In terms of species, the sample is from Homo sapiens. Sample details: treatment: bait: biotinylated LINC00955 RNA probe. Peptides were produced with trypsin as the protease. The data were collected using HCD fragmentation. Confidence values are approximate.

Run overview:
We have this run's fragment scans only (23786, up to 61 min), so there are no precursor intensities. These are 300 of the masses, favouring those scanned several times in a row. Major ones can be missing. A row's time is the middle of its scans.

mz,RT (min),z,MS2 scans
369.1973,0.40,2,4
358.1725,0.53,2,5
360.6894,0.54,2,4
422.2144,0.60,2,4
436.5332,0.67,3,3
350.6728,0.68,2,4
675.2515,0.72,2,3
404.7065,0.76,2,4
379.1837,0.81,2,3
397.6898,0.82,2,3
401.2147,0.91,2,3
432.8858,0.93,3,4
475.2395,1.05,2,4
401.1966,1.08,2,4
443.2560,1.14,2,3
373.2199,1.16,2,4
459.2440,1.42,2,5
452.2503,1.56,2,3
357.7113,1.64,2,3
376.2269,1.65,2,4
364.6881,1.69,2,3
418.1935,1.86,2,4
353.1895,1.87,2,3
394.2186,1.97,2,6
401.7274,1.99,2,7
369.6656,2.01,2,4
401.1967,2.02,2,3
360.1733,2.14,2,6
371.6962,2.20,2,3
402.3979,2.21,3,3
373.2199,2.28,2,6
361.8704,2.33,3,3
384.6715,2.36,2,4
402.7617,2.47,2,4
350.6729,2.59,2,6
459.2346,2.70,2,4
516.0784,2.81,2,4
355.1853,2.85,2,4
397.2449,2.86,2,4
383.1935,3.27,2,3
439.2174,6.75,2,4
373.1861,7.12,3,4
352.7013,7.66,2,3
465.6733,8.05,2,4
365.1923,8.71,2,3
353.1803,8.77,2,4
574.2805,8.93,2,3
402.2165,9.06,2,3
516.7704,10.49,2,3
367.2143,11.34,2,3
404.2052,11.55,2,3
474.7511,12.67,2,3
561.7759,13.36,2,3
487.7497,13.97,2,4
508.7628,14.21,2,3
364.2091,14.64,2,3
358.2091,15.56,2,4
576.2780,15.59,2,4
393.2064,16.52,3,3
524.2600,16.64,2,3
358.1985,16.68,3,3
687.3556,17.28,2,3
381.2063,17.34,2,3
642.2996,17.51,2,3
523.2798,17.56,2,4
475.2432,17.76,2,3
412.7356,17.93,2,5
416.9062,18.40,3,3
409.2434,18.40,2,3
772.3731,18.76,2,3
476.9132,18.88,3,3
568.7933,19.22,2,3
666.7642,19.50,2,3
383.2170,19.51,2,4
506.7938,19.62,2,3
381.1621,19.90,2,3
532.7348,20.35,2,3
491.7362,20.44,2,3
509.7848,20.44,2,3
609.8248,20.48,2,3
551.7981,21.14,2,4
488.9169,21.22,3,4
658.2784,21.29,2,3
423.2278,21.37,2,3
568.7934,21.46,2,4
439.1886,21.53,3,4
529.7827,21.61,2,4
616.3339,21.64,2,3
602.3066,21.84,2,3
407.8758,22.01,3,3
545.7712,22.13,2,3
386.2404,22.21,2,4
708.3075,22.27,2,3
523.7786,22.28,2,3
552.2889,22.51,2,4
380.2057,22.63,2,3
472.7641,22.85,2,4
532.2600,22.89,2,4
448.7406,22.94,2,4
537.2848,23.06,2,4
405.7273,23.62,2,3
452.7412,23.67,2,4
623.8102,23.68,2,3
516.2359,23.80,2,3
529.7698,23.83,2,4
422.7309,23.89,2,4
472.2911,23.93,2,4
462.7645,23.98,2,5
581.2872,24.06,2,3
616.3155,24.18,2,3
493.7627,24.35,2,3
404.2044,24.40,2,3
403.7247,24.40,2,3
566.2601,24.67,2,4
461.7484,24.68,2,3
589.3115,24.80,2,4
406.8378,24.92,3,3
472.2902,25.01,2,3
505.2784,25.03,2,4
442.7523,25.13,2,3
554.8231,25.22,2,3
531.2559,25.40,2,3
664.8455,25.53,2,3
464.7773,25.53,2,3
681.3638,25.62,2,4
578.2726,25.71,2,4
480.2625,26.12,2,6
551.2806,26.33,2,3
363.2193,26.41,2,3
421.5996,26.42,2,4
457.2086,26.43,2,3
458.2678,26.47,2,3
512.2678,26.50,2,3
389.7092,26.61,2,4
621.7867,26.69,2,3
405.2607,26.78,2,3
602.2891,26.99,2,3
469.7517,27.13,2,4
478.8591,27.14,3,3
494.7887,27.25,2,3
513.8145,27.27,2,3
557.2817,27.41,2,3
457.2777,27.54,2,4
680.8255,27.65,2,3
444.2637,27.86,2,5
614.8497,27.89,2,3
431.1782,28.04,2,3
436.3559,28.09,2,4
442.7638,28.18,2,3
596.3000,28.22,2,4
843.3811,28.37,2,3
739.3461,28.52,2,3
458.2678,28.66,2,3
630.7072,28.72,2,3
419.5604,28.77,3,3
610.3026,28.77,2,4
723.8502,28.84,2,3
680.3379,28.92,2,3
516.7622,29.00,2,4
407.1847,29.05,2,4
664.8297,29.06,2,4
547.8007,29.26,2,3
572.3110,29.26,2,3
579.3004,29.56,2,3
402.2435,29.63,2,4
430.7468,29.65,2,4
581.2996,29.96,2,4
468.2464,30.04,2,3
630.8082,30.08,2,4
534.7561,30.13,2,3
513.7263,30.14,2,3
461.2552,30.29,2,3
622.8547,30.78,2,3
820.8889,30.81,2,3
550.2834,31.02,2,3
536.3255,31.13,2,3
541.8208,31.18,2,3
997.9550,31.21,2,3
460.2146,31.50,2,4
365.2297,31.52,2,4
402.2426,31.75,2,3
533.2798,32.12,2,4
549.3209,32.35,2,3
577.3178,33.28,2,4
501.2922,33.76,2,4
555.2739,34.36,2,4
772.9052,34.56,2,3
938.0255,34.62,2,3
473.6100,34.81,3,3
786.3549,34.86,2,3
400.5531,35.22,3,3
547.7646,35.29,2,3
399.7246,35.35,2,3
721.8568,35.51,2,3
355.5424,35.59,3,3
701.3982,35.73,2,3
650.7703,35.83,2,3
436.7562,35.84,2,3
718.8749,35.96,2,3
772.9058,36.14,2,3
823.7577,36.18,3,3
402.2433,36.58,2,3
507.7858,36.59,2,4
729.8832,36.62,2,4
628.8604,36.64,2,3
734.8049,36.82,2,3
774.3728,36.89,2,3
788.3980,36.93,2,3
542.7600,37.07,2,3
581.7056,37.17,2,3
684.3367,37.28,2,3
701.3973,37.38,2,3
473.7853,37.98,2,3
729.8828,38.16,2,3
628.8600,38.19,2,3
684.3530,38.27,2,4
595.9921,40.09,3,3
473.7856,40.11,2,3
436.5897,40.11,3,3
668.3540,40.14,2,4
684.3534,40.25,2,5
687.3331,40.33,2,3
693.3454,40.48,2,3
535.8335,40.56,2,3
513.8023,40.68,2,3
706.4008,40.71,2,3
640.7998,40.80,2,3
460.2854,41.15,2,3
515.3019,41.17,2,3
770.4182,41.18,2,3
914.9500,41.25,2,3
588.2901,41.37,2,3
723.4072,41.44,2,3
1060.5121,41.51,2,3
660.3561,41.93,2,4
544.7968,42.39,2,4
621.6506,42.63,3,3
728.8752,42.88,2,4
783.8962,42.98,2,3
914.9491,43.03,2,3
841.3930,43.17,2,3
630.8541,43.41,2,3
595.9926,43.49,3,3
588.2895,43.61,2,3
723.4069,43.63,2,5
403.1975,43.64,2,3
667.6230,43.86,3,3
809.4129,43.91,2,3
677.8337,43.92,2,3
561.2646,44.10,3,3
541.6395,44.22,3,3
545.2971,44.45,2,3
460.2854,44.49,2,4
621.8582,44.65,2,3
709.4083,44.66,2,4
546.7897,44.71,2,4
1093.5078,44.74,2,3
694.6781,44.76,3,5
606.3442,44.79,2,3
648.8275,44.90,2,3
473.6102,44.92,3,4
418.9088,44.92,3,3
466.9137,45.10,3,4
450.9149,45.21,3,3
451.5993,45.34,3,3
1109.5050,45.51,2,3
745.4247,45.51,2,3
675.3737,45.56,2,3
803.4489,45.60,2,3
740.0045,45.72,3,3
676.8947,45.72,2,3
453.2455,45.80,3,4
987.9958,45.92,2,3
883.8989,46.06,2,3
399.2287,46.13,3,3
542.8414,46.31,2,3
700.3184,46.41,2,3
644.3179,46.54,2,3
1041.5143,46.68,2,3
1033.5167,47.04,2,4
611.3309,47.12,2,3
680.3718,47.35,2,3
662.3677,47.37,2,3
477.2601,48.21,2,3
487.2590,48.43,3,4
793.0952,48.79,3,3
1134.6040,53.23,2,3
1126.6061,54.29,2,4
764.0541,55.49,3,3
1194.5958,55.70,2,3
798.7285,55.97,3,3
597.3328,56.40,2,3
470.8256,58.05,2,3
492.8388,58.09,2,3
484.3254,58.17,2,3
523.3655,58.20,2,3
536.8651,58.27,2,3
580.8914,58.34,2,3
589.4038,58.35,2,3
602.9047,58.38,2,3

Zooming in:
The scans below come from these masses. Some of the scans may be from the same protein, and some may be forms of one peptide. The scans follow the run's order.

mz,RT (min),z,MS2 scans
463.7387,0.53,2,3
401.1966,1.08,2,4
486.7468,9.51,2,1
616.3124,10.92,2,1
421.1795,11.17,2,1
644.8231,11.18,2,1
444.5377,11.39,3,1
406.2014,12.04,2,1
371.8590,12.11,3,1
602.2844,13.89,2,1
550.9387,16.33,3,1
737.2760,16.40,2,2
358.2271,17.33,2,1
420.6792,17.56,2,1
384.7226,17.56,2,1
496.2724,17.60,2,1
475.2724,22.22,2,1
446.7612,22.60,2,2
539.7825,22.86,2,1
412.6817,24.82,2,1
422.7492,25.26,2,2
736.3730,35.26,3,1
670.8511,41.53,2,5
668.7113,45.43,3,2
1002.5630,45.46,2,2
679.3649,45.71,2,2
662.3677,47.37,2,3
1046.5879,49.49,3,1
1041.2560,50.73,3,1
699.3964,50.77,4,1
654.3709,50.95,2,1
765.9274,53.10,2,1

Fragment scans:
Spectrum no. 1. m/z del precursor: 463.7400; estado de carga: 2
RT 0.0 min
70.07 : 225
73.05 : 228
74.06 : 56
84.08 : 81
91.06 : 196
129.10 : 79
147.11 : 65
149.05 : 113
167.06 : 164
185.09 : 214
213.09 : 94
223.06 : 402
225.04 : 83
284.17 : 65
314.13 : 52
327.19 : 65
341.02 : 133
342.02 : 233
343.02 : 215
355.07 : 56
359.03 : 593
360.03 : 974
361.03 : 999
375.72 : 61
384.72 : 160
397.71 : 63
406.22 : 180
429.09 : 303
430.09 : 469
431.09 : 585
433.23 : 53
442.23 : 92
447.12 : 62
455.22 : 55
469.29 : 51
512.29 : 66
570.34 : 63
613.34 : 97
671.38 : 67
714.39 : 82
Matched peaks:
m/z 147.11: y1 +K
m/z 284.17: y2 +H
m/z 512.29: y4 +GK(carb)
m/z 613.34: y5 +T
m/z 714.39: y6 +T
m/z 406.22: y7(2+) +P
m/z 213.09: b2 +DP
m/z 314.13: b3 +T
m/z 129.10: y1-H2O
m/z 397.71: y7-NH3(2+)
m/z 185.09: a2
m/z 455.22: precursor-NH3(2+)
m/z 70.07: imm. P
m/z 74.06: imm. T
m/z 84.08: imm. K-NH3
Best hit: DPTTGK(carb)HK, probability 0.70 / none of these, probability 0.30
Source protein: Poly(U)-binding-splicing factor PUF60 (PUF60, Q9UHX1), if the peptide is right

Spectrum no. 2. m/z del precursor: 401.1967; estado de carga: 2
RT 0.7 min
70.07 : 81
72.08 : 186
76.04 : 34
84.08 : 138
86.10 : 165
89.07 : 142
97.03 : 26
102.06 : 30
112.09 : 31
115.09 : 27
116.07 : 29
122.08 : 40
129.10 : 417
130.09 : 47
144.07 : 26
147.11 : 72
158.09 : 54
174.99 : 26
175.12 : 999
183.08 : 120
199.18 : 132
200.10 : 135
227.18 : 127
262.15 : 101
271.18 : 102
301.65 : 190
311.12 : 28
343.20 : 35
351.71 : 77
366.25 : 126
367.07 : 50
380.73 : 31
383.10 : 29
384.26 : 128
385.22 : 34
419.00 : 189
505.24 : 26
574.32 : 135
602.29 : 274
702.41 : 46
Matched peaks:
m/z 175.12: y1 +R
m/z 262.15: y2 +S
m/z 505.24: y4 +QD
m/z 602.29: y5 +P
m/z 301.65: y5(2+)
m/z 200.10: b2 +AQ
m/z 158.09: y1-NH3
m/z 183.08: b2-NH3
m/z 70.07: imm. P
m/z 112.09: imm. R-NH3
Best hit: AQPQDSR, probability 0.90
Source protein: Splicing factor 3B subunit 2 (SF3B2, Q13435)

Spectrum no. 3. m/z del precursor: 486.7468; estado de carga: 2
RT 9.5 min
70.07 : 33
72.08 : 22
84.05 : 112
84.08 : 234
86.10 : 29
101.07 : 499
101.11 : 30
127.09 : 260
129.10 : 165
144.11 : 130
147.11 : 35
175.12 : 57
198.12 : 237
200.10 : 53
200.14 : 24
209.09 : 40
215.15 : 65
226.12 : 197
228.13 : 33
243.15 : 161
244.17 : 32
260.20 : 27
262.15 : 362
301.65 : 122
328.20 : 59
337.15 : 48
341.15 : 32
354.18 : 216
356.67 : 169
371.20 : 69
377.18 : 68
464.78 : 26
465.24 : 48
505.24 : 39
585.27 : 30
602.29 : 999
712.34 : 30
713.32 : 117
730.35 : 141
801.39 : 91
Relative to scan 2, this peptide measures about 171.10 Da heavier. The peaks in common include scan 2's y1, y2, y4, y5 and y5(2+). Shifted by that mass: scan 2's b2 to 371.20 (b3 here).
Matched peaks:
m/z 175.12: y1 +R
m/z 262.15: y2 +S
m/z 377.18: y3 +D
m/z 505.24: y4 +Q
m/z 602.29: y5 +P
m/z 301.65: y5(2+)
m/z 730.35: y6 +Q
m/z 801.39: y7 +A
m/z 243.15: b2 +K(carb)A
m/z 371.20: b3 +Q
m/z 585.27: y5-NH3
m/z 712.34: y6-H2O
m/z 713.32: y6-NH3
m/z 356.67: y6-H2O(2+)
m/z 226.12: b2-NH3
m/z 354.18: b3-NH3
m/z 144.11: a1
m/z 215.15: a2
m/z 200.10: int. AQ
m/z 341.15: int. PQD
m/z 70.07: imm. P
m/z 84.05: imm. Q-NH3
m/z 101.07: imm. Q
Best hit: K(carb)AQPQDSR, probability 0.85 / none of these, probability 0.15
Source protein: Splicing factor 3B subunit 2 (SF3B2, Q13435)

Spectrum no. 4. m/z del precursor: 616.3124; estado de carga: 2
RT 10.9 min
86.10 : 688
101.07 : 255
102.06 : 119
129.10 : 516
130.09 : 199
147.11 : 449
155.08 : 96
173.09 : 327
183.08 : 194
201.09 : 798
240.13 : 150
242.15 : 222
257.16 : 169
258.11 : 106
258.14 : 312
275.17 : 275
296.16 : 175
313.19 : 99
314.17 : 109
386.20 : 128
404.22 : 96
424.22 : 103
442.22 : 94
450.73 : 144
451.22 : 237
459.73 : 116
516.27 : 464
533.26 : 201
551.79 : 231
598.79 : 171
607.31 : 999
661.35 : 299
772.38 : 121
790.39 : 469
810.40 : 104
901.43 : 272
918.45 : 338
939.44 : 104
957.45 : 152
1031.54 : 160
Matched peaks:
m/z 147.11: y1 +K
m/z 275.17: y2 +Q
m/z 404.22: y3 +E
m/z 533.26: y4 +E
m/z 661.35: y5 +K
m/z 790.39: y6 +E
m/z 918.45: y7 +Q
m/z 459.73: y7(2+)
m/z 1031.54: y8 +L
m/z 516.27: y8(2+)
m/z 551.79: y9(2+) +A
m/z 201.09: b2 +EA
m/z 314.17: b3 +L
m/z 957.45: b8
m/z 129.10: y1-H2O
m/z 130.09: y1-NH3
m/z 257.16: y2-H2O
m/z 258.14: y2-NH3
m/z 386.20: y3-H2O
m/z 772.38: y6-H2O
m/z 901.43: y7-NH3
m/z 450.73: y7-H2O(2+)
m/z 451.22: y7-NH3(2+)
m/z 183.08: b2-H2O
m/z 296.16: b3-H2O
m/z 424.22: b4-H2O
m/z 810.40: b7-H2O
m/z 939.44: b8-H2O
m/z 102.06: a1
m/z 173.09: a2
m/z 607.31: precursor-H2O(2+)
m/z 242.15: int. LQ
m/z 258.11: int. QE
m/z 313.19: int. ALQ
m/z 86.10: imm. L/I
m/z 101.07: imm. Q
Best hit: EALQEKEEQK, probability 0.99
Source protein: Splicing factor 3B subunit 2 (SF3B2, Q13435)

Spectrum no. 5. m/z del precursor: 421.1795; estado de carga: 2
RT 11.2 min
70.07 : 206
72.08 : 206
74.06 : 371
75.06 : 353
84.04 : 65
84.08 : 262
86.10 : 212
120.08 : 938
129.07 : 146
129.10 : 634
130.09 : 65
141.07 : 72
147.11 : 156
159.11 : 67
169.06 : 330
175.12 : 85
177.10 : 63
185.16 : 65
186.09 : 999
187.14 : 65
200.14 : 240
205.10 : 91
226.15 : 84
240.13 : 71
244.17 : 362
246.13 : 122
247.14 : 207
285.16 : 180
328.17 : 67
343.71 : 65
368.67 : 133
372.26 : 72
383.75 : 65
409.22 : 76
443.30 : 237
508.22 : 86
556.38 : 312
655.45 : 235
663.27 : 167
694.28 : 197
Matched peaks:
m/z 147.11: y1 +K
m/z 508.22: y4 +C(cam)SN
m/z 694.28: y6 +GE
m/z 205.10: b2 +FG
m/z 129.10: y1-H2O
m/z 130.09: y1-NH3
m/z 177.10: a2
m/z 84.04: imm. E-H2O
m/z 84.08: imm. K-NH3
m/z 120.08: imm. F
Best hit: FGEC(cam)SNK, probability 0.98
Source protein: Cleavage and polyadenylation specificity factor subunit 4 (CPSF4, O95639)

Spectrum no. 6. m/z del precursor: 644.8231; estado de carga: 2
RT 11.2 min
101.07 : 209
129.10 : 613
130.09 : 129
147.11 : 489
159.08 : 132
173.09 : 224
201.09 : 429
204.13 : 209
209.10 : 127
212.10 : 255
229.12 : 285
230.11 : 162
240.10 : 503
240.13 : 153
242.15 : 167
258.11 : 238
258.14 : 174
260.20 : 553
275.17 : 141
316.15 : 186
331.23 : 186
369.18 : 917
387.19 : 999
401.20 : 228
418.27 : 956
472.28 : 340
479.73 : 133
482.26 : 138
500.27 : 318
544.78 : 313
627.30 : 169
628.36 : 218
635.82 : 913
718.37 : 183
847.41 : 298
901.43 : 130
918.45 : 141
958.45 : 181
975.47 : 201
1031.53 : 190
Matched peaks: no ion series assigned
Best hit: no reliable match

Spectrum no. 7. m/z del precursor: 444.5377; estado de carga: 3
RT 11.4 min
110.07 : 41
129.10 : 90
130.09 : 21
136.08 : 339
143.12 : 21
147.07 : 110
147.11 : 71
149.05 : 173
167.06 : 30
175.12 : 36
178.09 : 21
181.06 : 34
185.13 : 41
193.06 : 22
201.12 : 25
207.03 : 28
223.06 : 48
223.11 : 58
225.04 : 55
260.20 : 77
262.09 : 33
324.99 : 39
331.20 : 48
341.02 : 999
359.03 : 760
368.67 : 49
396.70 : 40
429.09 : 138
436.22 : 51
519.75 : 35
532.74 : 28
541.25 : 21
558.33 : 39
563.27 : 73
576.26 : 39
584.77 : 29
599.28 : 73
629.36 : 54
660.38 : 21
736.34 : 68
Matched peaks:
m/z 175.12: y1 +R
m/z 436.22: y4 +SSS
m/z 599.28: y5 +Y
m/z 736.34: y6 +H
m/z 368.67: y6(2+)
m/z 519.75: y9(2+) +SSK
m/z 563.27: y10(2+) +S
m/z 110.07: imm. H
m/z 136.08: imm. Y
Best hit: (carb)-YSSSKHYSSSR, probability 0.45 / YSSSK(carb)HYSSSR, probability 0.25 / none of these, probability 0.30
Too few site-determining ions to place the modification firmly.
Source protein: Keratin, type I cytoskeletal 10 (KRT10, P13645) (or a close relative), a common contaminant, if the peptide is right

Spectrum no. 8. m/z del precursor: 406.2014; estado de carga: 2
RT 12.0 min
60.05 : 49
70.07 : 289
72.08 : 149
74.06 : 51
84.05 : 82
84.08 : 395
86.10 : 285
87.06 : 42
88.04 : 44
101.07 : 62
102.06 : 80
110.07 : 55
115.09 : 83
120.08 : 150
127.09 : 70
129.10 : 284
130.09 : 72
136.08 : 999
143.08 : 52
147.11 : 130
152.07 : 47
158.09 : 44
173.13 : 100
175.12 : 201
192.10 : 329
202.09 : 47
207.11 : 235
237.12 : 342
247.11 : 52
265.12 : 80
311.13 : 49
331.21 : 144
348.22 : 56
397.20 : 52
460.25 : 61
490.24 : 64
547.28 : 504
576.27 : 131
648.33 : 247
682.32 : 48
Matched peaks:
m/z 175.12: y1 +R
m/z 331.21: y3 +GV
m/z 460.25: y4 +E
m/z 547.28: y5 +S
m/z 648.33: y6 +T
m/z 265.12: b2 +YT
m/z 158.09: y1-NH3
m/z 247.11: b2-H2O
m/z 237.12: a2
m/z 397.20: precursor-H2O(2+)
m/z 60.05: imm. S
m/z 72.08: imm. V
m/z 74.06: imm. T
m/z 84.05: imm. E-H2O
m/z 102.06: imm. E
m/z 136.08: imm. Y
Best hit: YTSEGVR, probability 0.99
Source protein: NEDD4-like E3 ubiquitin-protein ligase WWP2 (WWP2, O00308)

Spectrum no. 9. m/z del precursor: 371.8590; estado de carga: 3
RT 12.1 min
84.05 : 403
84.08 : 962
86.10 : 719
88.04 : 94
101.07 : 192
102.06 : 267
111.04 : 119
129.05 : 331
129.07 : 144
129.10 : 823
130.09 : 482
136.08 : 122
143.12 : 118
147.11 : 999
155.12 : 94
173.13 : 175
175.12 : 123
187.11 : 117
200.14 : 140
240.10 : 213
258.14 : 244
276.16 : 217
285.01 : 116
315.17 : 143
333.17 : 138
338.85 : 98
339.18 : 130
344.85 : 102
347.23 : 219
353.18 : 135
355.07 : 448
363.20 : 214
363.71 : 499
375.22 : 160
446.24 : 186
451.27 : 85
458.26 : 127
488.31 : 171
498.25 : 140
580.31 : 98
Matched peaks:
m/z 147.11: y1 +K
m/z 347.23: y3 +SI
m/z 363.20: b3 +KYA
m/z 129.10: y1-H2O
m/z 130.09: y1-NH3
m/z 458.26: y4-NH3
m/z 446.24: b4-CH4SO
m/z 84.05: imm. E-H2O
m/z 84.08: imm. K-NH3
m/z 86.10: imm. L/I
m/z 101.07: imm. Q
m/z 102.06: imm. E
m/z 136.08: imm. Y
Best hit: KYAM(ox)EQSIK, probability 0.90
Source protein: Poly(U)-binding-splicing factor PUF60 (PUF60, Q9UHX1)

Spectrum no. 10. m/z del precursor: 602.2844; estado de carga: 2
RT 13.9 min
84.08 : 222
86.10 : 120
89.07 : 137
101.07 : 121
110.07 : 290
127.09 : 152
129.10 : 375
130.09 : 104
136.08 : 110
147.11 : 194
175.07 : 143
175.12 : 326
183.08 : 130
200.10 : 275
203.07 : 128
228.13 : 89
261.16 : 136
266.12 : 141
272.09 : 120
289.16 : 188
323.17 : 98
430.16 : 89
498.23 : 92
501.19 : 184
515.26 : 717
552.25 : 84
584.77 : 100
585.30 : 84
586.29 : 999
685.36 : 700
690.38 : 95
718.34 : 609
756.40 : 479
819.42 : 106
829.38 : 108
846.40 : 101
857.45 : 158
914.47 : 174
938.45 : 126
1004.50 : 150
Matched peaks:
m/z 175.12: y1 +R
m/z 289.16: y2 +N
m/z 515.26: y4 +PE
m/z 586.29: y5 +A
m/z 685.36: y6 +V
m/z 756.40: y7 +A
m/z 857.45: y8 +T
m/z 914.47: y9 +G
m/z 203.07: b2 +DS
m/z 498.23: y4-NH3
m/z 272.09: b3-H2O
m/z 430.16: b5-H2O
m/z 501.19: b6-H2O
m/z 175.07: a2
Best hit: DSSGTAVAPENR, probability 0.99
Source protein: NEDD4-like E3 ubiquitin-protein ligase WWP2 (WWP2, O00308)

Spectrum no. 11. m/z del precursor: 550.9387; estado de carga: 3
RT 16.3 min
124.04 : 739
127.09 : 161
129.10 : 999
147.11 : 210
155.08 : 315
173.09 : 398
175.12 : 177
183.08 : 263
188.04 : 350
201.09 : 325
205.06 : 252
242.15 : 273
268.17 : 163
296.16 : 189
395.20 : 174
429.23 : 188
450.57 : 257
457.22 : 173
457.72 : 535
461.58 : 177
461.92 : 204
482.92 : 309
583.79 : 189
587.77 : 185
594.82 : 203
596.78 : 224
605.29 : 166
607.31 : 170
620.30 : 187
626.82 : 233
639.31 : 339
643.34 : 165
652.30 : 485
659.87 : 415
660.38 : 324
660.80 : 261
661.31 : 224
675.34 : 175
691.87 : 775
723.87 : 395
Matched peaks:
m/z 147.11: y1 +K
m/z 395.20: y3 +TM(ox)
m/z 605.29: y9(2+)
m/z 201.09: b2 +EA
m/z 129.10: y1-H2O
m/z 596.78: y9-NH3(2+)
m/z 660.80: y10-NH3(2+)
m/z 183.08: b2-H2O
m/z 296.16: b3-H2O
m/z 620.30: b10-NH3(2+)
m/z 173.09: a2
Best hit: EALQEKEEQK(carb)TM(ox)K, probability 0.25 / EALQEK(carb)EEQKTM(ox)K, probability 0.15 / none of these, probability 0.60
Too few site-determining ions to place the modification firmly.
Source protein: Splicing factor 3B subunit 2 (SF3B2, Q13435), if the peptide is right

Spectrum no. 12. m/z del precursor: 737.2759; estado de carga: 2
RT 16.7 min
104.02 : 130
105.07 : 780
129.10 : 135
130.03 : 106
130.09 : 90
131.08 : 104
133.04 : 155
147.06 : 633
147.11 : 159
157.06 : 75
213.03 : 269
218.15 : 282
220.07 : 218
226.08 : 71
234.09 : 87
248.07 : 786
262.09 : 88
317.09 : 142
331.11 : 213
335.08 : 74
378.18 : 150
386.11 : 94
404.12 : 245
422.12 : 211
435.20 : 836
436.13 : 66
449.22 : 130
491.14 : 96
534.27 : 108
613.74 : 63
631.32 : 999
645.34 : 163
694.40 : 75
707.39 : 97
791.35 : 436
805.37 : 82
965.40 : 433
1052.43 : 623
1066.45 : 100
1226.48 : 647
Matched peaks:
m/z 147.11: y1 +K
m/z 218.15: y2 +A
m/z 378.18: y3 +C(cam)
m/z 435.20: y4 +G
m/z 645.34: y6 +PL
m/z 805.37: y7 +C(cam)
m/z 965.40: y8 +C(cam)
m/z 1052.43: y9 +S
m/z 1226.48: y10 +C(pam)
m/z 613.74: y10(2+)
m/z 248.07: b2 +SC(cam)
m/z 422.12: b3 +C(pam)
m/z 129.10: y1-H2O
m/z 130.09: y1-NH3
m/z 491.14: b4-H2O
m/z 220.07: a2
m/z 234.09: int. C(pam)S-CO
m/z 262.09: int. C(pam)S
m/z 335.08: int. C(cam)C(pam)
m/z 133.04: imm. C(cam)
Best hit: SC(cam)C(pam)SC(cam)C(cam)PLGC(cam)AK, probability 0.90
Source protein: Metallothionein-1H (MT1H, P80294) (or a close relative)

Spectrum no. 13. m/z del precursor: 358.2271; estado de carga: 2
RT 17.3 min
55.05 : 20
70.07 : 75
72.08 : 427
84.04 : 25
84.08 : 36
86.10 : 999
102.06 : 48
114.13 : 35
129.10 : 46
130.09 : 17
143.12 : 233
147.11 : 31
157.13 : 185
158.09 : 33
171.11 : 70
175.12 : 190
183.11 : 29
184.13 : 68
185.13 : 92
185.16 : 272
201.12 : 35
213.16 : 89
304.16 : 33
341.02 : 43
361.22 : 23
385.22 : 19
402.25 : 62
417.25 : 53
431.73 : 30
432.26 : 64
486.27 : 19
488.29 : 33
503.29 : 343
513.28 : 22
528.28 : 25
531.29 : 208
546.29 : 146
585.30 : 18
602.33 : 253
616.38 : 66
Matched peaks:
m/z 175.12: y1 +R
m/z 361.22: y3 +SV
m/z 432.26: y4 +A
m/z 503.29: y5 +A
m/z 616.38: y6 +L
m/z 213.16: b2 +VL
m/z 158.09: y1-NH3
m/z 486.27: y5-NH3
m/z 185.16: a2
m/z 157.13: int. LA-CO
m/z 185.13: int. LA
m/z 72.08: imm. V
m/z 86.10: imm. L/I
Best hit: VLAASVR, probability 0.99
Source protein: Zinc finger protein 787 (ZNF787, Q6DD87)

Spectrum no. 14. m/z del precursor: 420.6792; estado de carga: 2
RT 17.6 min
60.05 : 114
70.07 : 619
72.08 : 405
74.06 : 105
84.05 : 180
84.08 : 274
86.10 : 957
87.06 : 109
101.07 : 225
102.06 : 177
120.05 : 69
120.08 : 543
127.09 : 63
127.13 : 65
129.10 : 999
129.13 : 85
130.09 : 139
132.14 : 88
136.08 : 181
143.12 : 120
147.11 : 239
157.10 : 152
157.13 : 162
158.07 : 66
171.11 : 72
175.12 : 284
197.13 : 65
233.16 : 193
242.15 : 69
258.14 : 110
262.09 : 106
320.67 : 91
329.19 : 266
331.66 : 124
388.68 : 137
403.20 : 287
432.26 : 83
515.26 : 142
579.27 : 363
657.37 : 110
Matched peaks:
m/z 175.12: y1 +R
m/z 579.27: y4 +C(cam)PF
m/z 262.09: b3 +GGM(ox)
m/z 87.06: a2
m/z 388.68: precursor-CH4SO(2+)
m/z 70.07: imm. P
m/z 120.08: imm. F
Best hit: GGM(ox)C(cam)PFR, probability 0.80 / none of these, probability 0.20
Source protein: Cleavage and polyadenylation specificity factor subunit 4 (CPSF4, O95639), if the peptide is right

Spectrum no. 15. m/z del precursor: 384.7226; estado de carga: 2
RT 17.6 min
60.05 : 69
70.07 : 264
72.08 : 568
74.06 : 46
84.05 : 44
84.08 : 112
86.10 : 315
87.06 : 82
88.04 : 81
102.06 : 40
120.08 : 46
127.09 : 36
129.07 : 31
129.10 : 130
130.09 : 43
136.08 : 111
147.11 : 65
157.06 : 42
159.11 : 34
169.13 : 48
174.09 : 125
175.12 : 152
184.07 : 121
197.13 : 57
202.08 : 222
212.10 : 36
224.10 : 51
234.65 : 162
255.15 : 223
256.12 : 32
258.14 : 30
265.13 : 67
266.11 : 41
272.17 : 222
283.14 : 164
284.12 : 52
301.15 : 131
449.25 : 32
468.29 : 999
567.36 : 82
Matched peaks:
m/z 175.12: y1 +R
m/z 272.17: y2 +P
m/z 468.29: y4 +PV
m/z 234.65: y4(2+)
m/z 567.36: y5 +V
m/z 202.08: b2 +NS
m/z 301.15: b3 +V
m/z 255.15: y2-NH3
m/z 184.07: b2-H2O
m/z 283.14: b3-H2O
m/z 87.06: a1
m/z 174.09: a2
m/z 169.13: int. VP-CO
m/z 197.13: int. VP
m/z 60.05: imm. S
m/z 70.07: imm. P
m/z 72.08: imm. V
Best hit: NSVPVPR, probability 0.95
Source protein: Splicing factor 3B subunit 2 (SF3B2, Q13435)

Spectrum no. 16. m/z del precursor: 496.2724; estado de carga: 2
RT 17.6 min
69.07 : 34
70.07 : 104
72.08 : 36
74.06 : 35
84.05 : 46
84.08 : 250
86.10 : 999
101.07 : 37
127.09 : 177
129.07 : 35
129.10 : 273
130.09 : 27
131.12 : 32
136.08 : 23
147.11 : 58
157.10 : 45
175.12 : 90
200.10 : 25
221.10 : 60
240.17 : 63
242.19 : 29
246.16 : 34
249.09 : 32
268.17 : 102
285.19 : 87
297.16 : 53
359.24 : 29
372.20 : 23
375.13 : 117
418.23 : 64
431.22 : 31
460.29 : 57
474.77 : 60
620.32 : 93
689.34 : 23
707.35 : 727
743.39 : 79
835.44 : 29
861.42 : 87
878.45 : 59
Matched peaks:
m/z 175.12: y1 +R
m/z 246.16: y2 +A
m/z 359.24: y3 +L
m/z 460.29: y4 +T
m/z 620.32: y5 +C(cam)
m/z 707.35: y6 +S
m/z 878.45: y7 +K(carb)
m/z 285.19: b2 +IK(carb)
m/z 689.34: y6-H2O
m/z 861.42: y7-NH3
m/z 431.22: y7-NH3(2+)
m/z 268.17: b2-NH3
m/z 74.06: imm. T
m/z 86.10: imm. L/I
Best hit: IK(carb)SC(cam)TLAR, probability 0.50 / (carb)-IKSC(cam)TLAR, probability 0.35 / none of these, probability 0.15
Too few site-determining ions to place the modification firmly.
Source protein: Poly(U)-binding-splicing factor PUF60 (PUF60, Q9UHX1)

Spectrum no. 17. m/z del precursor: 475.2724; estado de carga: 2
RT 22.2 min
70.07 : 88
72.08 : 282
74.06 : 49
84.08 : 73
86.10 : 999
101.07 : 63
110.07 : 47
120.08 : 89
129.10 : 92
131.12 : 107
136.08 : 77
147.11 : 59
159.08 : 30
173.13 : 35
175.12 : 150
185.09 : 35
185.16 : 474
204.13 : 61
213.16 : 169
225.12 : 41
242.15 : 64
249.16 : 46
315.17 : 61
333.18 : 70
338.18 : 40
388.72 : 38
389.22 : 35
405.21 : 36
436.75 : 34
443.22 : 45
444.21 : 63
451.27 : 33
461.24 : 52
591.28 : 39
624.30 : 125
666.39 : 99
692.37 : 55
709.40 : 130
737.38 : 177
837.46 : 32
Matched peaks:
m/z 147.11: y1 +K
m/z 333.18: y2 +E(cam)
m/z 461.24: y3 +Q
m/z 624.30: y4 +Y
m/z 737.38: y5 +I
m/z 213.16: b2 +VI
m/z 129.10: y1-H2O
m/z 315.17: y2-H2O
m/z 443.22: y3-H2O
m/z 444.21: y3-NH3
m/z 185.16: a2
m/z 405.21: int. IYQ
m/z 591.28: int. IYQE(cam)
m/z 72.08: imm. V
m/z 84.08: imm. K-NH3
m/z 86.10: imm. L/I
m/z 101.07: imm. Q
m/z 136.08: imm. Y
Best hit: VIIYQE(cam)K, probability 0.75 / none of these, probability 0.25
Source protein: Poly(U)-binding-splicing factor PUF60 (PUF60, Q9UHX1), if the peptide is right

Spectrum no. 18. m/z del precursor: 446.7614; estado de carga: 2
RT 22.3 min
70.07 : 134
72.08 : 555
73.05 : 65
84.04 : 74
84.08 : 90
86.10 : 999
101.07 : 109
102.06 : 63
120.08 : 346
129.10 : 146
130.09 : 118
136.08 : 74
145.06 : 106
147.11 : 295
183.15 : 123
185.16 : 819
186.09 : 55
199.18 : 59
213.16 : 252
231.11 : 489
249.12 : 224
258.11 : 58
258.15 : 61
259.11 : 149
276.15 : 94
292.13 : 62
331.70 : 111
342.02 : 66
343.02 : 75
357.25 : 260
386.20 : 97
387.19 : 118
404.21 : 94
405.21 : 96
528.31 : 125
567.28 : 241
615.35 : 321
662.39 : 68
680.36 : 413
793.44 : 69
Matched peaks:
m/z 147.11: y1 +K
m/z 276.15: y2 +E
m/z 404.21: y3 +Q
m/z 567.28: y4 +Y
m/z 680.36: y5 +I
m/z 793.44: y6 +I
m/z 213.16: b2 +VI
m/z 129.10: y1-H2O
m/z 130.09: y1-NH3
m/z 258.15: y2-H2O
m/z 386.20: y3-H2O
m/z 387.19: y3-NH3
m/z 185.16: a2
m/z 258.11: int. QE
m/z 292.13: int. YQ
m/z 405.21: int. IYQ
m/z 72.08: imm. V
m/z 84.04: imm. E-H2O
m/z 84.08: imm. K-NH3
m/z 86.10: imm. L/I
m/z 101.07: imm. Q
m/z 102.06: imm. E
m/z 136.08: imm. Y
Best hit: VIIYQEK, probability 0.99
Source protein: Poly(U)-binding-splicing factor PUF60 (PUF60, Q9UHX1)

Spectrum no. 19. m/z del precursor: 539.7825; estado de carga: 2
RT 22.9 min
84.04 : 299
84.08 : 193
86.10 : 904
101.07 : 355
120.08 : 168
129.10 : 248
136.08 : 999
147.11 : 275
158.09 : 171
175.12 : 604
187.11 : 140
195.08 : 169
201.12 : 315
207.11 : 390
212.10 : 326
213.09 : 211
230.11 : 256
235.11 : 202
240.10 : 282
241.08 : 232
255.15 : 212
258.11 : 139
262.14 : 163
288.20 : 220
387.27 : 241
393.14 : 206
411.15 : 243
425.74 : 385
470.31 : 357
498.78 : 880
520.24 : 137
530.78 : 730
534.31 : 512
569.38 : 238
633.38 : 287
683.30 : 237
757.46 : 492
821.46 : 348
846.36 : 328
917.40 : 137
Matched peaks:
m/z 175.12: y1 +R
m/z 288.20: y2 +L
m/z 387.27: y3 +V
m/z 534.31: y4 +M(ox)
m/z 633.38: y5 +V
m/z 821.46: y7 +ST
m/z 258.11: b2 +QE
m/z 158.09: y1-NH3
m/z 470.31: y4-CH4SO
m/z 569.38: y5-CH4SO
m/z 757.46: y7-CH4SO
m/z 240.10: b2-H2O
m/z 241.08: b2-NH3
m/z 101.07: a1
m/z 230.11: a2
m/z 530.78: precursor-H2O(2+)
m/z 84.04: imm. E-H2O
m/z 86.10: imm. L/I
Best hit: QESTVM(ox)VLR, probability 0.99
Source protein: Poly(U)-binding-splicing factor PUF60 (PUF60, Q9UHX1)
Probable co-eluting peptide: YAYYDTER (2+, m/z 540.74): b2 235.11, y4 520.24, y5 683.30, y6 846.36, y7 917.40

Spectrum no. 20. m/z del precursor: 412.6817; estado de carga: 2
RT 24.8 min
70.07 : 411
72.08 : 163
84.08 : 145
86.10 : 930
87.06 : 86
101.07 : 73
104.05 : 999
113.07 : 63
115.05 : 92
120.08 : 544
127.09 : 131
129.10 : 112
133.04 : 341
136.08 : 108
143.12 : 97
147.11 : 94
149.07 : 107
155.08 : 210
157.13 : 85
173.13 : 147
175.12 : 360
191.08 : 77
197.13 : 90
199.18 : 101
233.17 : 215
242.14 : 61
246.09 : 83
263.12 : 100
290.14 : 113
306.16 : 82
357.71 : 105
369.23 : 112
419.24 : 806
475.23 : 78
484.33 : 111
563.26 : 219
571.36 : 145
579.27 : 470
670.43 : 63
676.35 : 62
Matched peaks:
m/z 175.12: y1 +R
m/z 419.24: y3 +PF
m/z 579.27: y4 +C(cam)
m/z 290.14: y4(2+)
m/z 115.05: b2 +GG
m/z 246.09: b3 +M
m/z 87.06: a2
m/z 70.07: imm. P
m/z 104.05: imm. M
m/z 120.08: imm. F
m/z 133.04: imm. C(cam)
Best hit: GGMC(cam)PFR, probability 0.95
Source protein: Cleavage and polyadenylation specificity factor subunit 4 (CPSF4, O95639)

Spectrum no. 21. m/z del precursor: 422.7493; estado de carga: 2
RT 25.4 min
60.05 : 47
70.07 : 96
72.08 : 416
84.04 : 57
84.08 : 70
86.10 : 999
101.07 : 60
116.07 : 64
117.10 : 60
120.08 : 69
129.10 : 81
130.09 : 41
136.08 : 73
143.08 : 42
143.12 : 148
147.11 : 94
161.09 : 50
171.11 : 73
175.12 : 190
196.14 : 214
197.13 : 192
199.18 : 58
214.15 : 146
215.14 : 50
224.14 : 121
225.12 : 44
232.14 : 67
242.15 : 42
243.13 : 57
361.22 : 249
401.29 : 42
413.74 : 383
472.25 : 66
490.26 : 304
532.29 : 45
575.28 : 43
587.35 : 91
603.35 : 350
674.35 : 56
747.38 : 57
Matched peaks:
m/z 175.12: y1 +R
m/z 401.29: y3 +LI
m/z 603.35: y5 +SD
m/z 242.15: b2 +QI
m/z 224.14: b2-H2O
m/z 225.12: b2-NH3
m/z 101.07: a1
m/z 214.15: a2
m/z 413.74: precursor-H2O(2+)
m/z 60.05: imm. S
m/z 84.04: imm. Q-NH3
m/z 86.10: imm. L/I
Best hit: QISDLIR, probability 0.75 / none of these, probability 0.25
Source protein: Bridge-like lipid transfer protein family member 1 (BLTP1, Q2LD37), if the peptide is right

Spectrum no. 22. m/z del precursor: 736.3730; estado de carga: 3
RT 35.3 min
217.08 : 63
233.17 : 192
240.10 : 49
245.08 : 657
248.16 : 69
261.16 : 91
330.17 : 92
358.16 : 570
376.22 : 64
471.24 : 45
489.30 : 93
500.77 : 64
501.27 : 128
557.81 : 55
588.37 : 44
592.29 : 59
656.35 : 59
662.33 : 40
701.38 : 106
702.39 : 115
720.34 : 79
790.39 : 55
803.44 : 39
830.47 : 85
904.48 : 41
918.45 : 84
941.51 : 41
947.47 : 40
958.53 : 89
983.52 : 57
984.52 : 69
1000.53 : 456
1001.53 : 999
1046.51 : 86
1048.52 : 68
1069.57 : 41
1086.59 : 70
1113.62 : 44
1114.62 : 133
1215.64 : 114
Matched peaks:
m/z 592.29: y5
m/z 720.34: y6 +Q
m/z 947.47: y8 +NL
m/z 1048.52: y9 +T
m/z 662.33: b6
m/z 790.39: b7 +Q
m/z 918.45: b8 +Q
m/z 1046.51: b9 +Q
m/z 656.35: y6-CH4SO
m/z 984.52: y9-CH4SO
Best hit: (pyro)-QTIAHQQQQLTNLQM(ox)AAQR, probability 0.90
Source protein: a variant or close relative of Poly(U)-binding-splicing factor PUF60 (PUF60, Q9UHX1)
Probable co-eluting peptide: DEILPTTPISEQK (2+, m/z 735.89): b2 245.08, b3 358.16, y6 701.38, y9 1000.53, y10 1113.62

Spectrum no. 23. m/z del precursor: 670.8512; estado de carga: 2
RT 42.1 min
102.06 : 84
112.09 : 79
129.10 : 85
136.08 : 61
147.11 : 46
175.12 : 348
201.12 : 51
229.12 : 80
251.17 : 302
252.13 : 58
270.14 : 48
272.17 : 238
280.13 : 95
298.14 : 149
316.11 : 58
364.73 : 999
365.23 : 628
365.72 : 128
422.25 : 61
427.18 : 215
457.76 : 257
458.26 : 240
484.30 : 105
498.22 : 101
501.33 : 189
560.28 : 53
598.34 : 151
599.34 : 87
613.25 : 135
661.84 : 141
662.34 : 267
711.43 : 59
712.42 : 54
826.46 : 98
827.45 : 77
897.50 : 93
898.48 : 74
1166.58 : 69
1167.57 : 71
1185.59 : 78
Matched peaks:
m/z 175.12: y1 +R
m/z 501.33: y4 +GLR
m/z 364.73: y6(2+) +IN
m/z 422.25: y7(2+) +D
m/z 457.76: y8(2+) +A
m/z 298.14: b3 +(pyro)-QSV
m/z 427.18: b4 +E
m/z 498.22: b5 +A
m/z 613.25: b6 +D
m/z 1166.58: b11
m/z 484.30: y4-NH3
m/z 598.34: y5-NH3
m/z 711.43: y6-NH3
m/z 826.46: y7-NH3
m/z 280.13: b3-H2O
m/z 270.14: a3
m/z 661.84: precursor-H2O(2+)
m/z 662.34: precursor-NH3(2+)
m/z 201.12: int. VE-CO
m/z 229.12: int. VE
m/z 316.11: int. EAD
m/z 102.06: imm. E
m/z 112.09: imm. R-NH3
Best hit: (pyro)-QSVEADINGLRR, probability 0.99
Source protein: Keratin, type I cytoskeletal 10 (KRT10, P13645) (or a close relative), a common contaminant

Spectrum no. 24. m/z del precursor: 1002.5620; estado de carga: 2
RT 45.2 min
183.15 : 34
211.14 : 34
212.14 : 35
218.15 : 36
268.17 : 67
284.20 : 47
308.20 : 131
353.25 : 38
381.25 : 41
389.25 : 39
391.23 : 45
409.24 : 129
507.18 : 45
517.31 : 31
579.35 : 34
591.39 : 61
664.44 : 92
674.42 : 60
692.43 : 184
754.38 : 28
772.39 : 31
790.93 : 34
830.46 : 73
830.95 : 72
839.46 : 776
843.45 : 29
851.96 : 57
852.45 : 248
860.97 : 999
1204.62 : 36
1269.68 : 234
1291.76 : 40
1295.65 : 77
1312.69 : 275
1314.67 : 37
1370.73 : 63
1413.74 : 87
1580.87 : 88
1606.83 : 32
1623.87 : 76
Matched peaks:
m/z 218.15: y2 +AK
m/z 389.25: y3 +K(carb)
m/z 517.31: y4 +Q
m/z 1312.69: y11
m/z 1413.74: y12 +T
m/z 1623.87: y14 +PL
m/z 860.97: y15(2+) +P
m/z 284.20: b3 +LGL
m/z 381.25: b4 +P
m/z 591.39: b6 +PL
m/z 692.43: b7 +T
m/z 1295.65: y11-NH3
m/z 1606.83: y14-NH3
m/z 851.96: y15-H2O(2+)
m/z 852.45: y15-NH3(2+)
m/z 674.42: b7-H2O
m/z 353.25: a4
m/z 664.44: a7
m/z 183.15: int. LP-CO
m/z 211.14: int. LP
m/z 268.17: int. GLP
m/z 308.20: int. LPP
m/z 409.24: int. PPLT
Best hit: LGLPPLTPEQQEALQK(carb)AK, probability 0.40 / none of these, probability 0.60
Source protein: Poly(U)-binding-splicing factor PUF60 (PUF60, Q9UHX1), if the peptide is right

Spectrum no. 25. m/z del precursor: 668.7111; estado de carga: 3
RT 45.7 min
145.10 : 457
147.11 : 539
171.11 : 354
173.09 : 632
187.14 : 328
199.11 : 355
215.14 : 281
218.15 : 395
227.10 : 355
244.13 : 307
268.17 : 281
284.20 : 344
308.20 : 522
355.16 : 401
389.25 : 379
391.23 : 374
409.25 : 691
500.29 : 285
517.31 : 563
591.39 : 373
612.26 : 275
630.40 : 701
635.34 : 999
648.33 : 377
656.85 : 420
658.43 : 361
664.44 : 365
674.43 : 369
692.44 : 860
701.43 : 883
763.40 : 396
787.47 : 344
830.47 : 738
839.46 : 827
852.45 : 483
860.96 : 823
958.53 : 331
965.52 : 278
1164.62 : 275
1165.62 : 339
Matched peaks:
m/z 147.11: y1 +K
m/z 218.15: y2 +A
m/z 389.25: y3 +K(carb)
m/z 517.31: y4 +Q
m/z 630.40: y5 +L
m/z 701.43: y6 +A
m/z 830.47: y7 +E
m/z 958.53: y8 +Q
m/z 656.85: y11(2+) +PEQ
m/z 860.96: y15(2+)
m/z 171.11: b2 +LG
m/z 284.20: b3 +L
m/z 591.39: b6 +PPL
m/z 692.44: b7 +T
m/z 500.29: y4-NH3
m/z 648.33: y11-NH3(2+)
m/z 852.45: y15-NH3(2+)
m/z 674.43: b7-H2O
m/z 664.44: a7
m/z 187.14: int. LT-CO
m/z 199.11: int. TP
m/z 215.14: int. LT
m/z 227.10: int. PE
m/z 268.17: int. GLP
m/z 308.20: int. LPP
m/z 355.16: int. PEQ
m/z 409.25: int. PPLT
m/z 612.26: int. PEQQE
m/z 635.34: int. PPLTPE
Best hit: LGLPPLTPEQQEALQK(carb)AK, probability 0.90
Source protein: Poly(U)-binding-splicing factor PUF60 (PUF60, Q9UHX1)

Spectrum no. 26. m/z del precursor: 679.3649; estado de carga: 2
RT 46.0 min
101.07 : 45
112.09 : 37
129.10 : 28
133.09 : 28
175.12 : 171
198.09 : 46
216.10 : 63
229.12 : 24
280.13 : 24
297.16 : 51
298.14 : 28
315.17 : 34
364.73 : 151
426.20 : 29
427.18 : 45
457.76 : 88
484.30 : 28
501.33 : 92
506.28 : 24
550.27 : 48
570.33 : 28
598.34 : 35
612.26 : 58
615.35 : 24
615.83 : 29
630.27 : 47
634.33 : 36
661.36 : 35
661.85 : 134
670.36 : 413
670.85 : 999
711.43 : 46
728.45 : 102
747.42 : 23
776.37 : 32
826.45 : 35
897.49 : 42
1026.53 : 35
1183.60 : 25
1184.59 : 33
Relative to scan 23, this peptide measures about 17.03 Da heavier. Recurring here: that scan's y1, y4, y6(2+) and y8(2+). Shifted by that mass: scan 23's b3 to 315.17, b6 to 630.27, b11 to 1183.60.
Matched peaks:
m/z 175.12: y1 +R
m/z 501.33: y4 +GLR
m/z 728.45: y6 +IN
m/z 364.73: y6(2+)
m/z 457.76: y8(2+) +AD
m/z 216.10: b2 +QS
m/z 315.17: b3 +V
m/z 630.27: b6 +EAD
m/z 1183.60: b11
m/z 484.30: y4-NH3
m/z 598.34: y5-NH3
m/z 711.43: y6-NH3
m/z 826.45: y7-NH3
m/z 897.49: y8-NH3
m/z 1026.53: y9-NH3
m/z 198.09: b2-H2O
m/z 297.16: b3-H2O
m/z 298.14: b3-NH3
m/z 426.20: b4-H2O
m/z 427.18: b4-NH3
m/z 612.26: b6-H2O
m/z 101.07: a1
m/z 670.36: precursor-H2O(2+)
m/z 670.85: precursor-NH3(2+)
m/z 229.12: int. VE
m/z 112.09: imm. R-NH3
Best hit: QSVEADINGLRR, probability 0.99
Source protein: Keratin, type I cytoskeletal 10 (KRT10, P13645) (or a close relative), a common contaminant
Probable co-eluting peptide: IHNANPELTDGQIQAM(ox)LR (3+, m/z 679.68): y4 506.28, b5 550.27, y5 634.33, y6 747.42, b7 776.37

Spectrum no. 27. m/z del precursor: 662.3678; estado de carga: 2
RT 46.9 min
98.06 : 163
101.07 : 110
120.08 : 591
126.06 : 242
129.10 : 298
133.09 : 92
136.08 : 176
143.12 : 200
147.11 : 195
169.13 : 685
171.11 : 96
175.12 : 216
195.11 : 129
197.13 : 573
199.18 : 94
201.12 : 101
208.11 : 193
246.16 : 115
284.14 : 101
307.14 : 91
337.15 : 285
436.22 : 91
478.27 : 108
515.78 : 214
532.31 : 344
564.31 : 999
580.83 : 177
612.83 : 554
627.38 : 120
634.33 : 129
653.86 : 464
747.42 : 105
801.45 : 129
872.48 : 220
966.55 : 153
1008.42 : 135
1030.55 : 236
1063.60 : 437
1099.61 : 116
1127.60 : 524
Matched peaks:
m/z 175.12: y1 +R
m/z 634.33: y5
m/z 747.42: y6 +L
m/z 1030.55: y8 +PW
m/z 515.78: y8(2+)
m/z 1127.60: y9 +P
m/z 564.31: y9(2+)
m/z 612.83: y10(2+) +P
m/z 197.13: b2 +VP
m/z 966.55: y8-CH4SO
m/z 1063.60: y9-CH4SO
m/z 532.31: y9-CH4SO(2+)
m/z 580.83: y10-CH4SO(2+)
m/z 169.13: a2
m/z 653.86: precursor-NH3(2+)
m/z 195.11: int. PP
m/z 284.14: int. PW
m/z 101.07: imm. Q
Best hit: VPPPWLIAM(ox)QR, probability 0.99
Source protein: Splicing factor 3B subunit 2 (SF3B2, Q13435)

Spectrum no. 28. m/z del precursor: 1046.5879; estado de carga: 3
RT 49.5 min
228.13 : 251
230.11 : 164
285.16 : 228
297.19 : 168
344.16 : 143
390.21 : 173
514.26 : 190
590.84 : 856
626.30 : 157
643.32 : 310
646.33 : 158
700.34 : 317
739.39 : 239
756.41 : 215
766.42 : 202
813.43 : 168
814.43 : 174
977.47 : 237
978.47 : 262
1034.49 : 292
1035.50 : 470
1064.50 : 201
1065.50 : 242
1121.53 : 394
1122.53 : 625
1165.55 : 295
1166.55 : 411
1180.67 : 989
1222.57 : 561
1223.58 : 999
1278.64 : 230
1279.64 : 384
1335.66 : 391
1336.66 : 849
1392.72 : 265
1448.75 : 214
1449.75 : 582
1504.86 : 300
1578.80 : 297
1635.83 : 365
Matched peaks: no ion series assigned
Best hit: unidentified

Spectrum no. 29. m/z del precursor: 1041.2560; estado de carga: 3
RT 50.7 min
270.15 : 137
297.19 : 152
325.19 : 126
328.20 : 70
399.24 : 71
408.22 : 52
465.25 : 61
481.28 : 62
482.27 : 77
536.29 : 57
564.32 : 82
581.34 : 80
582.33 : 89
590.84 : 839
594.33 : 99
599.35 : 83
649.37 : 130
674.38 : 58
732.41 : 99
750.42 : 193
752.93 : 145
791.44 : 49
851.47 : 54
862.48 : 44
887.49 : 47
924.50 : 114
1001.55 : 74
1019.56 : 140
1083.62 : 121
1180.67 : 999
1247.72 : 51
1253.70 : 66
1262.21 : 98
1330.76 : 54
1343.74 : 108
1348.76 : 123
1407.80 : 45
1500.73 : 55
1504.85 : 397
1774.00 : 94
Matched peaks:
m/z 674.38: y8
m/z 1083.62: y13
m/z 1180.67: y14 +P
m/z 590.84: y14(2+)
m/z 1407.80: y17 +GGL
m/z 1504.85: y18 +P
m/z 752.93: y18(2+)
m/z 1774.00: y21 +PAT
m/z 887.49: y21(2+)
m/z 1262.21: y28(2+)
m/z 328.20: b3 +VGK(carb)
m/z 399.24: b4 +A
m/z 599.35: b6 +VT
m/z 924.50: b9 +PPM
m/z 1247.72: b12 +PLL
m/z 1348.76: b13 +T
m/z 1253.70: y28-NH3(2+)
m/z 481.28: b5-NH3
m/z 581.34: b6-H2O
m/z 582.33: b6-NH3
m/z 1330.76: b13-H2O
m/z 750.42: b15-NH3(2+)
m/z 270.15: int. TPA
m/z 325.19: int. PGGL
m/z 408.22: int. PPAAA
m/z 536.29: int. PPMPL
m/z 649.37: int. PPMPLL
Best hit: VGK(carb)AVTPPMPLLTPATPGGLPPAAAVAAAAATAK, probability 0.30 / (carb)-VGKAVTPPMPLLTPATPGGLPPAAAVAAAAATAK, probability 0.10 / none of these, probability 0.60
Too few site-determining ions to place the modification firmly.
Source protein: Poly(U)-binding-splicing factor PUF60 (PUF60, Q9UHX1), if the peptide is right

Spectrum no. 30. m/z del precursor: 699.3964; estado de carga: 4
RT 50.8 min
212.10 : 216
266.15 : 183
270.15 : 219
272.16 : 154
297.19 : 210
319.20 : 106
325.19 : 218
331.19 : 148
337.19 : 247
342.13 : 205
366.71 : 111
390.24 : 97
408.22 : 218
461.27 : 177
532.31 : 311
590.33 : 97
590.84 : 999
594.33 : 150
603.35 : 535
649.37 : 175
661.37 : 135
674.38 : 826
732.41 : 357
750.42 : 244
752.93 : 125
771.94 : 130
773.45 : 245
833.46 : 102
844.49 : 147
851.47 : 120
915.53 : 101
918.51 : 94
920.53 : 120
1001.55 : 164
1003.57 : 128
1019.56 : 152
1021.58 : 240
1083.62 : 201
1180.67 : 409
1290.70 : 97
Matched peaks:
m/z 319.20: y3 +TAK
m/z 390.24: y4 +A
m/z 461.27: y5 +A
m/z 532.31: y6 +A
m/z 603.35: y7 +A
m/z 674.38: y8 +A
m/z 773.45: y9 +V
m/z 844.49: y10 +A
m/z 915.53: y11 +A
m/z 1083.62: y13 +PA
m/z 1180.67: y14 +P
m/z 590.84: y14(2+)
m/z 752.93: y18(2+)
m/z 272.16: b3 +AVT
m/z 920.53: b9
m/z 1021.58: b10 +T
m/z 1290.70: b13 +PAT
m/z 1003.57: b10-H2O
m/z 212.10: int. PGG
m/z 266.15: int. PPA
m/z 270.15: int. TPA
m/z 325.19: int. PGGL
m/z 337.19: int. PPAA
m/z 408.22: int. PPAAA
m/z 649.37: int. PPMPLL
Best hit: AVTPPMPLLTPATPGGLPPAAAVAAAAATAK, probability 0.99
Source protein: Poly(U)-binding-splicing factor PUF60 (PUF60, Q9UHX1)

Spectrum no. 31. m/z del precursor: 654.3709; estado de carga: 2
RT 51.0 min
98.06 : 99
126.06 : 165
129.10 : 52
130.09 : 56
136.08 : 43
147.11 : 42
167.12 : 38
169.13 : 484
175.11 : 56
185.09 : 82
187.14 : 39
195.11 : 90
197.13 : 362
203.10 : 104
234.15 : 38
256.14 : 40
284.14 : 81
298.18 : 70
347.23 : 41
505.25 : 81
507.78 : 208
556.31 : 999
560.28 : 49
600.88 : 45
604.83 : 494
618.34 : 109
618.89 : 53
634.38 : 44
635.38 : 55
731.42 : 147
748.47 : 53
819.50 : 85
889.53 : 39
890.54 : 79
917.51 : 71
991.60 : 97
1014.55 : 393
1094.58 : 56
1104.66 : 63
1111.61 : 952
Against scan 27, this peptide measures about 15.99 Da lighter. The peaks in common include scan 27's b2. Shifted by that mass, divided by the ion's charge: that scan's y5 to 618.34, y6 to 731.42, y8 to 1014.55, y8(2+) to 507.78, y9 to 1111.61.
Matched peaks:
m/z 505.25: y4
m/z 618.34: y5 +I
m/z 731.42: y6 +L
m/z 917.51: y7 +W
m/z 1014.55: y8 +P
m/z 507.78: y8(2+)
m/z 1111.61: y9 +P
m/z 556.31: y9(2+)
m/z 604.83: y10(2+) +P
m/z 197.13: b2 +VP
m/z 1094.58: y9-NH3
m/z 169.13: a2
m/z 167.12: int. PP-CO
m/z 195.11: int. PP
m/z 256.14: int. PW-CO
m/z 284.14: int. PW
Best hit: VPPPWLIAMQR, probability 0.99
Source protein: Splicing factor 3B subunit 2 (SF3B2, Q13435)

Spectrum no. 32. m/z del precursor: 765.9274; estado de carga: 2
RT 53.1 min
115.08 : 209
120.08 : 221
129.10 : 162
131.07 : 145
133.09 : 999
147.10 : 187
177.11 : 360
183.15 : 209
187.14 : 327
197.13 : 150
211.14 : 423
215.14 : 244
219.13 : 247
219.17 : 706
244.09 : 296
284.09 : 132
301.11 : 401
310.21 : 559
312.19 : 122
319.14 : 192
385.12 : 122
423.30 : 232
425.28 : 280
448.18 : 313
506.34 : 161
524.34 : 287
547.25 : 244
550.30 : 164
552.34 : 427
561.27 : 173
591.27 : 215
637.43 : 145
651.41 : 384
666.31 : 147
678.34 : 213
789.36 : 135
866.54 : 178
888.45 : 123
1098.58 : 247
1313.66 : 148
Matched peaks:
m/z 219.13: y2 +IS
m/z 666.31: y6
m/z 215.14: b2 +LT
m/z 312.19: b3 +P
m/z 425.28: b4 +L
m/z 524.34: b5 +V
m/z 637.43: b6 +L
m/z 197.13: b2-H2O
m/z 506.34: b5-H2O
m/z 187.14: a2
m/z 301.11: int. GNE
m/z 310.21: int. PLV
m/z 319.14: int. FGN
m/z 423.30: int. PLVL
m/z 448.18: int. FGNE
m/z 552.34: int. PLVLE
m/z 651.41: int. PLVLEV
m/z 120.08: imm. F
Best hit: LTPLVLEVFGNEIS, probability 0.99
Source protein: Vitamin D3 receptor (VDR, P11473)

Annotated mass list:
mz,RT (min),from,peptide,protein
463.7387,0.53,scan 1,DPTTGK(carb)HK (uncertain),"PUF60, if the peptide is right"
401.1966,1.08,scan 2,AQPQDSR,SF3B2
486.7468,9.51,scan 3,K(carb)AQPQDSR,SF3B2
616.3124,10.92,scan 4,EALQEKEEQK,SF3B2
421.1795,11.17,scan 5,FGEC(cam)SNK,CPSF4
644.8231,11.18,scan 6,not assigned,-
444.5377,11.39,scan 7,(carb)-YSSSKHYSSSR (only a guess),"KRT10 (or a close relative), a contaminant, if the peptide is right"
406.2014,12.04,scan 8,YTSEGVR,WWP2
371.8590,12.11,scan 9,KYAM(ox)EQSIK,PUF60
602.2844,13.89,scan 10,DSSGTAVAPENR,WWP2
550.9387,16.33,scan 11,EALQEKEEQK(carb)TM(ox)K (only a guess),"SF3B2, if the peptide is right"
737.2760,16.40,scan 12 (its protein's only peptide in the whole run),SC(cam)C(pam)SC(cam)C(cam)PLGC(cam)AK,MT1H (or a close relative) (rests on one peptide)
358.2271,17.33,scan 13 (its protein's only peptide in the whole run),VLAASVR,ZNF787 (rests on one peptide)
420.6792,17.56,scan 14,GGM(ox)C(cam)PFR (uncertain),"CPSF4, if the peptide is right"
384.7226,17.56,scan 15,NSVPVPR,SF3B2
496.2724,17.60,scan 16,IK(carb)SC(cam)TLAR (site uncertain),PUF60
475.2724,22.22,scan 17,VIIYQE(cam)K (uncertain),"PUF60, if the peptide is right"
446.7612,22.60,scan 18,VIIYQEK,PUF60
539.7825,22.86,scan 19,QESTVM(ox)VLR,PUF60
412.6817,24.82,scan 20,GGMC(cam)PFR,CPSF4
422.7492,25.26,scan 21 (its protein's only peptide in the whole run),QISDLIR (uncertain),"BLTP1, if the peptide is right (rests on one peptide)"
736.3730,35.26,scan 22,(pyro)-QTIAHQQQQLTNLQM(ox)AAQR,a variant or close relative of PUF60
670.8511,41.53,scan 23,(pyro)-QSVEADINGLRR,"KRT10 (or a close relative), a contaminant"
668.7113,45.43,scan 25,LGLPPLTPEQQEALQK(carb)AK,PUF60
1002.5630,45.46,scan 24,LGLPPLTPEQQEALQK(carb)AK (only a guess),"PUF60, if the peptide is right"
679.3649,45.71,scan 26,QSVEADINGLRR,"KRT10 (or a close relative), a contaminant"
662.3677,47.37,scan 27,VPPPWLIAM(ox)QR,SF3B2
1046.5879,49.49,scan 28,not assigned,-
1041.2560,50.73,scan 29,VGK(carb)AVTPPMPLLTPATPGGLPPAAAVAAAAATAK (only a guess),"PUF60, if the peptide is right"
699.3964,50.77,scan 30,AVTPPMPLLTPATPGGLPPAAAVAAAAATAK,PUF60
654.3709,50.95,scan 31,VPPPWLIAMQR,SF3B2
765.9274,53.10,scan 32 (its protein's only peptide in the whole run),LTPLVLEVFGNEIS,VDR (rests on one peptide)

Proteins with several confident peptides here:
- Scans 2, 3, 4, 15, 27 and 31: 5 peptides of Splicing factor 3B subunit 2 (SF3B2, Q13435). These scans cover residues 496-502, 538-547, 628-638 and 877-884 of its 895 residues. Scan 11 may belong here too.
- Scans 5 and 20: 2 peptides of Cleavage and polyadenylation specificity factor subunit 4 (CPSF4, O95639). These scans cover residues 52-58 and 102-108 of its 269 residues. Scan 14 may belong here too.
- Scans 8 and 10: 2 peptides of NEDD4-like E3 ubiquitin-protein ligase WWP2 (WWP2, O00308). These scans cover residues 167-178 and 454-460 of its 870 residues.
- Scans 9, 16, 18, 19, 22, 25 and 30: 7 peptides of Poly(U)-binding-splicing factor PUF60 (PUF60, Q9UHX1) or of its close relatives. Scans 1, 17, 24 and 29 may belong here too.